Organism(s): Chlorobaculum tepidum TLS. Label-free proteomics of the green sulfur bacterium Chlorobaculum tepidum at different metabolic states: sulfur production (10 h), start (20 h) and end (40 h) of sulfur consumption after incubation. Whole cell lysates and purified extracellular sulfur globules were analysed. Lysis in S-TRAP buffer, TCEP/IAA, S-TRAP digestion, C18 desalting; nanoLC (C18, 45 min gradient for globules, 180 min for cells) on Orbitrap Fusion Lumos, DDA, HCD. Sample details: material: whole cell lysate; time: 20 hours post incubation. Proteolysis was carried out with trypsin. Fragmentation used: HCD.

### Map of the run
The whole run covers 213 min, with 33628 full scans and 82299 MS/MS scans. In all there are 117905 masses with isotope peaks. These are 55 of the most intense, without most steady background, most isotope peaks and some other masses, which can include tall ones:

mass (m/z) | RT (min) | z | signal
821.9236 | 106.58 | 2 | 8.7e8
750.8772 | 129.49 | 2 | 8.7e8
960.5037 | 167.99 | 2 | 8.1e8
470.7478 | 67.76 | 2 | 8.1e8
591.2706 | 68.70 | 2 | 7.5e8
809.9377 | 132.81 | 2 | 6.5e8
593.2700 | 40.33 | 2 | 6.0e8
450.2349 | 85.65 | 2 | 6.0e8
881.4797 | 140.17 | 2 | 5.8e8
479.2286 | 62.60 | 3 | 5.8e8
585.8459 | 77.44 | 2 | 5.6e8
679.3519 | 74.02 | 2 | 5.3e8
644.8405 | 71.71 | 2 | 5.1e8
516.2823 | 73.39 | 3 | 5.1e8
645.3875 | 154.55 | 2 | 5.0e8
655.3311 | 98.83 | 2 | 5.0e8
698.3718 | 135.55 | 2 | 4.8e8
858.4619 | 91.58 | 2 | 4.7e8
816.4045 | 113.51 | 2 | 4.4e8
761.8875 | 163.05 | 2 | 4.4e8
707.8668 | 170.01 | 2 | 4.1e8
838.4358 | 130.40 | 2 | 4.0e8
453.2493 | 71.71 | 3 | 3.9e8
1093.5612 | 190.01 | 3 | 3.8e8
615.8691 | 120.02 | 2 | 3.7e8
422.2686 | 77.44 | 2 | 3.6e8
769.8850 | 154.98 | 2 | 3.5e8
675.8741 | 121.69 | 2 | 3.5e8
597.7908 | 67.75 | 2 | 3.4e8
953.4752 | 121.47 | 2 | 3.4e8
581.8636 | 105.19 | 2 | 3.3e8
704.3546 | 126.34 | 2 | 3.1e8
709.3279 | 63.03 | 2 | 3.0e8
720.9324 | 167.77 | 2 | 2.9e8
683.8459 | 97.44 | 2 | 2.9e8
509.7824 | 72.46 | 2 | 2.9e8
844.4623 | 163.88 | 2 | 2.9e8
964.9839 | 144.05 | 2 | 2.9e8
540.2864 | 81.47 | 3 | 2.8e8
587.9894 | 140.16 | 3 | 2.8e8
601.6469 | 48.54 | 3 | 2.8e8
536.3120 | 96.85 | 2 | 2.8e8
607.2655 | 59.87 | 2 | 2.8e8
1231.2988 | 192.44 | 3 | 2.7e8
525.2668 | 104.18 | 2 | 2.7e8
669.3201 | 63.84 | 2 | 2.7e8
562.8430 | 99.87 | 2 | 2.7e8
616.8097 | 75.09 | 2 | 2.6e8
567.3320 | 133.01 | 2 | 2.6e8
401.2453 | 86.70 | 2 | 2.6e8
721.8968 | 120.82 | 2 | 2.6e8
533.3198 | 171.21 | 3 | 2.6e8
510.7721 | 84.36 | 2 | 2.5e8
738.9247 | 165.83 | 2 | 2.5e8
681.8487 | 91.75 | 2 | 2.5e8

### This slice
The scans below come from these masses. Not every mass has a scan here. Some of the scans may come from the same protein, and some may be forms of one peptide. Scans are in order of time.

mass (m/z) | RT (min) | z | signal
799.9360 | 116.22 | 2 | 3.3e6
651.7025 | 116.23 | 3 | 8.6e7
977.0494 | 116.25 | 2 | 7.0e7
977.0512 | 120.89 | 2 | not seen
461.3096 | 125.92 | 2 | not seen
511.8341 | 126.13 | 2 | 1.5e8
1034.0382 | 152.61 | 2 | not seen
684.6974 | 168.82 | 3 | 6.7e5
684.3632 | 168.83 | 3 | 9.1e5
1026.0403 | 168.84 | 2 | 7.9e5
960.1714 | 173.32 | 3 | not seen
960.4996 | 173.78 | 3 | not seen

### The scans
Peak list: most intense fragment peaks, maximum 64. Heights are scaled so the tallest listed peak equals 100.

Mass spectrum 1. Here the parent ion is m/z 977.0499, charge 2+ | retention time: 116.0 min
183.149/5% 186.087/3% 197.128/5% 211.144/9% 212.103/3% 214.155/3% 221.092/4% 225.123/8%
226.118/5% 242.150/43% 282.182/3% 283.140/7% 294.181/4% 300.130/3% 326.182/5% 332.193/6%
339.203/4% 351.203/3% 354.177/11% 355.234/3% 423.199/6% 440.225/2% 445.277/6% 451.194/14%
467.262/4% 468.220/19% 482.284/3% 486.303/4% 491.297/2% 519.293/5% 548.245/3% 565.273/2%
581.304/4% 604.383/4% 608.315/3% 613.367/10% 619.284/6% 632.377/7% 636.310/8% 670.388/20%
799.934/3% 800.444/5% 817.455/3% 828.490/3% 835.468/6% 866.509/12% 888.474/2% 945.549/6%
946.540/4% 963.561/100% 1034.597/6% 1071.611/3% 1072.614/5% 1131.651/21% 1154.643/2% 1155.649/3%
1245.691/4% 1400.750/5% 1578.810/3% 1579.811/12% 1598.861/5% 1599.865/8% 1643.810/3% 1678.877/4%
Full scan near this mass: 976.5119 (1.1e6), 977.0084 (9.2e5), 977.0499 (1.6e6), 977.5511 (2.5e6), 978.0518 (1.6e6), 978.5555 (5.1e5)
Leading candidate: LQIPAGGANPAPPVGPALGQK
ID confidence: firm
Could also be: n/a
Source protein: Large ribosomal subunit protein uL11 (rplK, Q8KG19)
Fragment matches: [(332.19, "y3 +GQK"), (445.28, "y4 +L"), (613.37, "y6 +PA"), (670.39, "y7 +G"), (866.51, "y9 +PV"), (963.56, "y10 +P"), (482.28, "y10++"), (1034.60, "y11 +A"), (1131.65, "y12 +P"), (1245.69, "y13 +N"), (1598.86, "y18"), (799.93, "y18++"), (242.15, "b2 +LQ"), (355.23, "b3 +I"), (946.54, "y10-NH3"), (225.12, "b2-NH3"), (214.16, "a2"), (183.15, "internal-IP-CO"), (186.09, "internal-AN"), (197.13, "internal-PV"), (211.14, "internal-IP"), (212.10, "internal-NP"), (226.12, "internal-PAG"), (282.18, "internal-IPA"), (283.14, "internal-ANP"), (294.18, "internal-PPV"), (300.13, "internal-GGAN"), (339.20, "internal-QIP"), (351.20, "internal-PPVG"), (354.18, "internal-ANPA"), (467.26, "internal-PALGQ"), (468.22, "internal-PAGGAN"), (519.29, "internal-PAPPVG"), (1599.87, "y18 isotope")]

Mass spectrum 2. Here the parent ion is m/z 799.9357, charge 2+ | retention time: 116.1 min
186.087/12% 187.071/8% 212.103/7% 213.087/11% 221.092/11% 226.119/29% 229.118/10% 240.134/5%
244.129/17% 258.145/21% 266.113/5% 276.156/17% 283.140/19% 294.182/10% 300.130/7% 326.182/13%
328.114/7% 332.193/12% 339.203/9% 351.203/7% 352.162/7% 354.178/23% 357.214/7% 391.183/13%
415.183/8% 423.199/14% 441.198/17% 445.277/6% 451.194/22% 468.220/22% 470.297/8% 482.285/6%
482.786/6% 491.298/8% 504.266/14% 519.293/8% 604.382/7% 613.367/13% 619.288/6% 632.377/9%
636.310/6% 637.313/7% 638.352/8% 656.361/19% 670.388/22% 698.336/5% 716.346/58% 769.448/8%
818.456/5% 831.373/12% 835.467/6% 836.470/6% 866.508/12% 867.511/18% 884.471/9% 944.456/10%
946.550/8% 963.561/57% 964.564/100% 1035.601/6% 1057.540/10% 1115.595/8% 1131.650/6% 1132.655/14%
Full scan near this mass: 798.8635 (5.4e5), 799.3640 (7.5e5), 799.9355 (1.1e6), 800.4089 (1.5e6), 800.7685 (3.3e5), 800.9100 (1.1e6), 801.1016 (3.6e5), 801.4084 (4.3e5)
Compared with scan 1, the neutral mass is about 354.23 Da lighter. The two peak together, so the shorter may have broken off the longer in the ion source. Shared peaks include scan 1's y3, y4, y6, y7, y9, y10, y10++ and y12.
Leading candidate: PAGGANPAPPVGPALGQK
ID confidence: firm
Could also be: n/a
Source protein: Large ribosomal subunit protein uL11 (rplK, Q8KG19)
Fragment matches: [(332.19, "y3 +GQK"), (445.28, "y4 +L"), (613.37, "y6 +PA"), (670.39, "y7 +G"), (866.51, "y9 +PV"), (963.56, "y10 +P"), (482.29, "y10++"), (1131.65, "y12 +PA"), (226.12, "b3 +PAG"), (283.14, "b4 +G"), (354.18, "b5 +A"), (468.22, "b6 +N"), (636.31, "b8 +PA"), (258.15, "y2-NH3"), (451.19, "b6-NH3"), (619.29, "b8-NH3"), (326.18, "a5"), (186.09, "internal-AN"), (212.10, "internal-NP"), (294.18, "internal-PPV"), (300.13, "internal-GGAN"), (339.20, "internal-GPAL"), (351.20, "internal-PPVG"), (519.29, "internal-PAPPVG"), (482.79, "y10++ isotope")]

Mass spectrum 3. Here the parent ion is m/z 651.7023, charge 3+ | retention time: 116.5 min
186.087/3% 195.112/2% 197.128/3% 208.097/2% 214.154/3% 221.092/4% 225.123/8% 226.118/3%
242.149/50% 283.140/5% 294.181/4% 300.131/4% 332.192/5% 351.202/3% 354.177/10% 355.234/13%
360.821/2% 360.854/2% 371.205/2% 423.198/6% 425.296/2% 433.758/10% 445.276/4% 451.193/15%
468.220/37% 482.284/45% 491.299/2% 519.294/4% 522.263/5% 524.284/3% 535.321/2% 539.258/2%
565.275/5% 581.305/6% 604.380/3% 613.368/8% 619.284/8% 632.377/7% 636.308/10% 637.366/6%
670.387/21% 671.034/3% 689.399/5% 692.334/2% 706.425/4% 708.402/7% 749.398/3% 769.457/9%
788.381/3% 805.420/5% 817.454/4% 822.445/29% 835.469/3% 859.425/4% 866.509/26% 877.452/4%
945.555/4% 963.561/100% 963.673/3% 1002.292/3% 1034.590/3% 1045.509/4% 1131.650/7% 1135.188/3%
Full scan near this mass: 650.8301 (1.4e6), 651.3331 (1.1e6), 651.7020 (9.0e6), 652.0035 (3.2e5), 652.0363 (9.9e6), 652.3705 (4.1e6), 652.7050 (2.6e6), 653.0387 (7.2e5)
Same neutral mass as scan 1, in a different charge state. Shared peaks include that scan's y4, y6, y7, y9, y10, y10++, y11 and y12.
Leading candidate: LQIPAGGANPAPPVGPALGQK
ID confidence: firm
Could also be: n/a
Source protein: Large ribosomal subunit protein uL11 (rplK, Q8KG19)
Fragment matches: [(332.19, "y3 +GQK"), (445.28, "y4 +L"), (613.37, "y6 +PA"), (670.39, "y7 +G"), (769.46, "y8 +V"), (866.51, "y9 +P"), (433.76, "y9++"), (963.56, "y10 +P"), (482.28, "y10++"), (1034.59, "y11 +A"), (1131.65, "y12 +P"), (242.15, "b2 +LQ"), (355.23, "b3 +I"), (637.37, "b7"), (708.40, "b8 +A"), (822.45, "b9 +N"), (225.12, "b2-NH3"), (805.42, "b9-NH3"), (214.15, "a2"), (186.09, "internal-AN"), (195.11, "internal-PP"), (197.13, "internal-PV"), (226.12, "internal-PAG"), (283.14, "internal-ANP"), (294.18, "internal-PPV"), (300.13, "internal-GGAN"), (351.20, "internal-PPVG"), (354.18, "internal-ANPA"), (468.22, "internal-PAGGAN"), (519.29, "internal-PAPPVG"), (535.32, "internal-PVGPAL")]

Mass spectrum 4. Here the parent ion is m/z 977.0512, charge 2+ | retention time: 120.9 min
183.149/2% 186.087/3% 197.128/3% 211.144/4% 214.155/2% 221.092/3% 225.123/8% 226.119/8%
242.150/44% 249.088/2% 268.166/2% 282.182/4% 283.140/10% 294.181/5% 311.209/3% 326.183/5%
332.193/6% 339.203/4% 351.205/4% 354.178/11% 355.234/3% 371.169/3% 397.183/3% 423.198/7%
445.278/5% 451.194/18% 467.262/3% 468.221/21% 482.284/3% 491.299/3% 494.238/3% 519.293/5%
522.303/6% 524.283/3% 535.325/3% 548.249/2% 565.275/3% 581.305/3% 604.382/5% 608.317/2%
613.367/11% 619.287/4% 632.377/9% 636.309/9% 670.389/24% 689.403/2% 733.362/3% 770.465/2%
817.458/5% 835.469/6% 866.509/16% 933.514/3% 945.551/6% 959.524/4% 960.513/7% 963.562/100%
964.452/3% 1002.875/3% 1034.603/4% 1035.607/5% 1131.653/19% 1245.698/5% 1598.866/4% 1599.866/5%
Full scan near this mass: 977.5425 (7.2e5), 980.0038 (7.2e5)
Same precursor as scan 1, but 5 min later. Shared peaks include that scan's y7, y9, y10, y10++, y11, y12, y13 and y18.
Leading candidate: LQIPAGGANPAPPVGPALGQK
ID confidence: firm
Could also be: n/a
Source protein: Large ribosomal subunit protein uL11 (rplK, Q8KG19)
Fragment matches: [(332.19, "y3 +GQK"), (445.28, "y4 +L"), (613.37, "y6 +PA"), (670.39, "y7 +G"), (866.51, "y9 +PV"), (963.56, "y10 +P"), (482.28, "y10++"), (1034.60, "y11 +A"), (1131.65, "y12 +P"), (1245.70, "y13 +N"), (1598.87, "y18"), (242.15, "b2 +LQ"), (355.23, "b3 +I"), (225.12, "b2-NH3"), (214.16, "a2"), (183.15, "internal-IP-CO"), (186.09, "internal-AN"), (197.13, "internal-PV"), (211.14, "internal-IP"), (226.12, "internal-PAG"), (282.18, "internal-IPA"), (283.14, "internal-ANP"), (294.18, "internal-PPV"), (339.20, "internal-QIP"), (351.21, "internal-PPVG"), (354.18, "internal-ANPA"), (467.26, "internal-PALGQ"), (468.22, "internal-PAGGAN"), (519.29, "internal-PAPPVG"), (535.33, "internal-PVGPAL"), (1035.61, "y11 isotope"), (1599.87, "y18 isotope")]

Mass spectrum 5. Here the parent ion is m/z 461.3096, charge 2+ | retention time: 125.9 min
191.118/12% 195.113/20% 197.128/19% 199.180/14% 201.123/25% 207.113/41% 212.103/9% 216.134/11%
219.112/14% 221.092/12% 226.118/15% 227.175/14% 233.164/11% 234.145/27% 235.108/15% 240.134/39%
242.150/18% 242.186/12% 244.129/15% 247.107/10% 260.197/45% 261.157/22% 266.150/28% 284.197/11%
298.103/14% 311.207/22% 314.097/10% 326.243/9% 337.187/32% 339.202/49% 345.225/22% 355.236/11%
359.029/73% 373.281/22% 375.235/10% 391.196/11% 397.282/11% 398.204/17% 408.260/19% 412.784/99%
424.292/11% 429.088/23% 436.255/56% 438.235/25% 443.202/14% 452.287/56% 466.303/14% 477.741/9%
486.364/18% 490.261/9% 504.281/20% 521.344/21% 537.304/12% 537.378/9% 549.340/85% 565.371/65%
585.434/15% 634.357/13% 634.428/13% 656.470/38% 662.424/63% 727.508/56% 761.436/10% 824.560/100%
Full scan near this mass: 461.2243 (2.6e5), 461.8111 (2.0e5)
Leading candidate: PPAAVLLLK
ID confidence: firm
Could also be: n/a
Source protein: Large ribosomal subunit protein uL11 (rplK, Q8KG19)
Fragment matches: [(260.20, "y2 +LK"), (373.28, "y3 +L"), (486.36, "y4 +L"), (585.43, "y5 +V"), (656.47, "y6 +A"), (727.51, "y7 +A"), (824.56, "y8 +P"), (412.78, "y8++"), (195.11, "b2 +PP"), (266.15, "b3 +A"), (337.19, "b4 +A"), (436.26, "b5 +V"), (549.34, "b6 +L"), (662.42, "b7 +L"), (242.19, "y2-H2O"), (408.26, "a5"), (521.34, "a6"), (634.43, "a7"), (199.18, "internal-LL-CO"), (227.18, "internal-LL"), (240.13, "internal-PAA"), (242.15, "internal-AAV"), (284.20, "internal-AVL"), (326.24, "internal-VLL"), (339.20, "internal-PAAV"), (355.24, "internal-AAVL"), (397.28, "internal-AVLL"), (452.29, "internal-PAAVL"), (565.37, "internal-PAAVLL")]

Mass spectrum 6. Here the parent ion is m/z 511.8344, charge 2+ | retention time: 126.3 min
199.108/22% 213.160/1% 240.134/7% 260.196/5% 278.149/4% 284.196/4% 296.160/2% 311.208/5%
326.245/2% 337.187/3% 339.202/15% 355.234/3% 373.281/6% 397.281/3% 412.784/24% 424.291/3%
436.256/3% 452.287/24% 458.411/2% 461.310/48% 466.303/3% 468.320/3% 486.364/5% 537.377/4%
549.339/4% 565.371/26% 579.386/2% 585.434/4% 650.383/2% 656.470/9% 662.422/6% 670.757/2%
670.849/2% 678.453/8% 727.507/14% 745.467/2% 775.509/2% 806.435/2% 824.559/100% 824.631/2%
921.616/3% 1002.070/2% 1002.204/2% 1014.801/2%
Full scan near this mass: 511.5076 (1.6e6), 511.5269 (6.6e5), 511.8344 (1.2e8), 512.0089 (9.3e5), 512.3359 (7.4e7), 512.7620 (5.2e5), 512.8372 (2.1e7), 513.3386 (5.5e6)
Against scan 5, the neutral mass is about 101.05 Da heavier. Shared peaks include that scan's y2, y3, y4, y5, y6, y7, y8 and y8++. Shifted by that mass: scan 5's b2 to 296.16 (b3 here), b6 to 650.38 (b7 here).
Leading candidate: TPPAAVLLLK
ID confidence: firm
Could also be: n/a
Source protein: Large ribosomal subunit protein uL11 (rplK, Q8KG19)
Fragment matches: [(260.20, "y2 +LK"), (373.28, "y3 +L"), (486.36, "y4 +L"), (585.43, "y5 +V"), (656.47, "y6 +A"), (727.51, "y7 +A"), (824.56, "y8 +P"), (412.78, "y8++"), (921.62, "y9 +P"), (461.31, "y9++"), (199.11, "b2 +TP"), (296.16, "b3 +P"), (650.38, "b7"), (278.15, "b3-H2O"), (213.16, "internal-VL"), (240.13, "internal-PAA"), (284.20, "internal-AVL"), (326.25, "internal-VLL"), (337.19, "internal-PPAA"), (339.20, "internal-PAAV"), (355.23, "internal-AAVL"), (397.28, "internal-AVLL"), (436.26, "internal-PPAAV"), (452.29, "internal-PAAVL"), (549.34, "internal-PPAAVL"), (565.37, "internal-PAAVLL")]

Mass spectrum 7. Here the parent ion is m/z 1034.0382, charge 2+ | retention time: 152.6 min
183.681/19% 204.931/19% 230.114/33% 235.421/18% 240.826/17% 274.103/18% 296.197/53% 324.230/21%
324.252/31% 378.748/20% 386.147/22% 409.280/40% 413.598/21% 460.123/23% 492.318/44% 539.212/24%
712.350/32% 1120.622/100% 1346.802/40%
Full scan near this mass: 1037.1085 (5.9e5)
Leading candidate: TQSEAGM[+15.9949]IIPVVITVYSDK
ID confidence: tentative
Could also be: n/a
Source protein: Large ribosomal subunit protein uL11 (rplK, Q8KG19), if the peptide is right
Fragment matches: [(712.35, "y6"), (1120.62, "y10"), (1346.80, "y12 +II"), (230.11, "b2 +TQ"), (296.20, "internal-PVV"), (324.23, "internal-IIP"), (409.28, "internal-IPVV")]

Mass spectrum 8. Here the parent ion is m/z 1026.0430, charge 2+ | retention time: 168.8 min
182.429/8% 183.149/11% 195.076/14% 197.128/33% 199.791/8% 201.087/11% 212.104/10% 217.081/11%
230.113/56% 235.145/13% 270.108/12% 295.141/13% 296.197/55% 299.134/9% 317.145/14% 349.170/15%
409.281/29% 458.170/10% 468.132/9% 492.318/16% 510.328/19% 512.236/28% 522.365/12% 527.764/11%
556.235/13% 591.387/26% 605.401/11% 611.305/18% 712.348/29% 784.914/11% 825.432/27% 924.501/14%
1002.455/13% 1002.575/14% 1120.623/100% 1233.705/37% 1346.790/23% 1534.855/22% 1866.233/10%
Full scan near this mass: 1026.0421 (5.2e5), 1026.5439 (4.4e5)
Leading candidate: TQSEAGMIIPVVITVYSDK
ID confidence: firm
Could also be: n/a
Source protein: Large ribosomal subunit protein uL11 (rplK, Q8KG19)
Fragment matches: [(349.17, "y3 +SDK"), (512.24, "y4 +Y"), (611.31, "y5 +V"), (712.35, "y6 +T"), (825.43, "y7 +I"), (924.50, "y8 +V"), (1120.62, "y10 +PV"), (1233.71, "y11 +I"), (1346.79, "y12 +I"), (1534.86, "y14 +GM"), (230.11, "b2 +TQ"), (317.15, "b3 +S"), (212.10, "b2-H2O"), (299.13, "b3-H2O"), (556.24, "b6-H2O"), (197.13, "internal-PV"), (201.09, "internal-EA"), (217.08, "internal-SE"), (296.20, "internal-PVV"), (409.28, "internal-IPVV"), (510.33, "internal-PVVIT")]

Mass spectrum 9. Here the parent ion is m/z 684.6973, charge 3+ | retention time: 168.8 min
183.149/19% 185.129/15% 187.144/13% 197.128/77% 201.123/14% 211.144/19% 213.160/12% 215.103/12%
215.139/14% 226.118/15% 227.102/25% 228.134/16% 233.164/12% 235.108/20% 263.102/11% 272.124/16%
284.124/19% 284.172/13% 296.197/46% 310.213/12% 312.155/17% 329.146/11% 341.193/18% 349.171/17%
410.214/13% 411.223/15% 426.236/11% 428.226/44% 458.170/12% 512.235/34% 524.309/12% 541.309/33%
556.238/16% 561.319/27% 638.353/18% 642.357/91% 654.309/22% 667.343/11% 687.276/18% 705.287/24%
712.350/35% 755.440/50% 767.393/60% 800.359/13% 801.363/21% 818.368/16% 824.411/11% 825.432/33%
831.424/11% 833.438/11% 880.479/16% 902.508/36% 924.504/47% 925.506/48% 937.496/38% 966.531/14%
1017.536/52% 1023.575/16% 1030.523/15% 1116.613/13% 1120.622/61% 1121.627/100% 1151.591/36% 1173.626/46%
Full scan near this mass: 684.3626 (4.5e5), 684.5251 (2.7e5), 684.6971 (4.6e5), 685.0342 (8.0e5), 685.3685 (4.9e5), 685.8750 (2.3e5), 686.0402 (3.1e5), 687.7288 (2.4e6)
Leading candidate: TQSEAGMIIPVVITVYSDK picked at isotope +1
ID confidence: firm
Could also be: n/a
Source protein: Large ribosomal subunit protein uL11 (rplK, Q8KG19)
Fragment matches: [(349.17, "y3 +SDK"), (512.24, "y4 +Y"), (712.35, "y6 +TV"), (825.43, "y7 +I"), (924.50, "y8 +V"), (1023.58, "y9 +V"), (1120.62, "y10 +P"), (705.29, "b7"), (818.37, "b8 +I"), (556.24, "b6-H2O"), (687.28, "b7-H2O"), (800.36, "b8-H2O"), (801.36, "b8-H2O isotope"), (925.51, "y8 isotope"), (1121.63, "y10 isotope")]

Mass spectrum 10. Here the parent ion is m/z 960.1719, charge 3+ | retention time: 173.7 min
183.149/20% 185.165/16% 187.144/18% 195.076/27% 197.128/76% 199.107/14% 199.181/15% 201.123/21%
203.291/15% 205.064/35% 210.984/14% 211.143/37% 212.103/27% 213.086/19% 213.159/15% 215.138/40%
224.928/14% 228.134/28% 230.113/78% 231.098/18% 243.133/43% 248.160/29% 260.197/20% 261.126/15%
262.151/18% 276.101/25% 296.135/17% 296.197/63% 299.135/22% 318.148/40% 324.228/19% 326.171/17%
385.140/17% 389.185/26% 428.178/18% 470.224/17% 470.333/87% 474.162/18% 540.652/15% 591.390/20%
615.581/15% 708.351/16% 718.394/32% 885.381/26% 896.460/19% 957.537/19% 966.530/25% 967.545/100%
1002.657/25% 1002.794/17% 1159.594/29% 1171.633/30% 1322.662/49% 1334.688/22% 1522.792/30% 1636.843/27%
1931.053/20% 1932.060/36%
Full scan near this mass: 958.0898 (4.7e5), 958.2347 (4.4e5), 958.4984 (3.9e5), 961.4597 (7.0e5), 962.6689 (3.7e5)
Leading candidate: TQSEAGM[+15.9949]IIPVVITVYSDKSFTFVTK picked at isotope +1
ID confidence: good
Could also be: n/a
Source protein: Large ribosomal subunit protein uL11 (rplK, Q8KG19)
Fragment matches: [(248.16, "y2 +TK"), (957.54, "y8"), (1159.59, "y10 +SD"), (1322.66, "y11 +Y"), (1522.79, "y13 +TV"), (1931.05, "y17"), (230.11, "b2 +TQ"), (212.10, "b2-H2O"), (213.09, "b2-NH3"), (299.14, "b3-H2O"), (428.18, "b4-H2O"), (276.10, "internal-AGM[+15.9949]"), (296.20, "internal-PVV"), (318.15, "internal-GM[+15.9949]I"), (324.23, "internal-IIP"), (389.19, "internal-AGM[+15.9949]I"), (1932.06, "y17 isotope")]

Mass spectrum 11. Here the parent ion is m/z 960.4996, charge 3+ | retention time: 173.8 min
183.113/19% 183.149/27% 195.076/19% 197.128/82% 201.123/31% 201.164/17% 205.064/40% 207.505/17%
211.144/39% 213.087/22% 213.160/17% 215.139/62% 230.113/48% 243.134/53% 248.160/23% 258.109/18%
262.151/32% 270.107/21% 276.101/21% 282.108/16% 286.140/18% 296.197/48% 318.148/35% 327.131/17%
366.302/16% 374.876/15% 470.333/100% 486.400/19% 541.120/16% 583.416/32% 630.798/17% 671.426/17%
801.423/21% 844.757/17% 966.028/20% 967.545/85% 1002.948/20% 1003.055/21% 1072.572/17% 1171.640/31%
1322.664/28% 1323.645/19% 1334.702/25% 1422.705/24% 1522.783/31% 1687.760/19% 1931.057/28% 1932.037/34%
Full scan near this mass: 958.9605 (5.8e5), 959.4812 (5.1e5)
Leading candidate: TQSEAGM[+15.9949]IIPVVITVYSDKSFTFVTK picked at isotope +2
ID confidence: tentative
Could also be: n/a
Source protein: Large ribosomal subunit protein uL11 (rplK, Q8KG19), if the peptide is right
Fragment matches: [(248.16, "y2 +TK"), (1072.57, "y9"), (1322.66, "y11 +YS"), (1522.78, "y13 +TV"), (1931.06, "y17"), (966.03, "y17++"), (230.11, "b2 +TQ"), (213.09, "b2-NH3")]

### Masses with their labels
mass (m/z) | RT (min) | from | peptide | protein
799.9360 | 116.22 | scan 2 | PAGGANPAPPVGPALGQK | rplK
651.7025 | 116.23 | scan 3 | LQIPAGGANPAPPVGPALGQK | rplK
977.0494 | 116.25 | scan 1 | LQIPAGGANPAPPVGPALGQK | rplK
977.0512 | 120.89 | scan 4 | LQIPAGGANPAPPVGPALGQK | rplK
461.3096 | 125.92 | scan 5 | PPAAVLLLK | rplK
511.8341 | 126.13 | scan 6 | TPPAAVLLLK | rplK
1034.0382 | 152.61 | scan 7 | TQSEAGM[+15.9949]IIPVVITVYSDK (uncertain) | rplK, if the peptide is right
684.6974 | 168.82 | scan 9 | TQSEAGMIIPVVITVYSDK picked at isotope +1 | rplK
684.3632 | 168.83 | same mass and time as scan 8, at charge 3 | TQSEAGMIIPVVITVYSDK | rplK
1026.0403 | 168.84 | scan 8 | TQSEAGMIIPVVITVYSDK | rplK
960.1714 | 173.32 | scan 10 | TQSEAGM[+15.9949]IIPVVITVYSDKSFTFVTK picked at isotope +1 | rplK
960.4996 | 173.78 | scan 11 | TQSEAGM[+15.9949]IIPVVITVYSDKSFTFVTK picked at isotope +2 (uncertain) | rplK, if the peptide is right

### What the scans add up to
- Scans 1, 2, 3, 4, 5, 6, 8, 9 and 10: 6 peptides of Large ribosomal subunit protein uL11 (rplK, Q8KG19). These scans cover residues 11-31 and 46-81 of its 141 residues. Scans 7 and 11 may belong here too.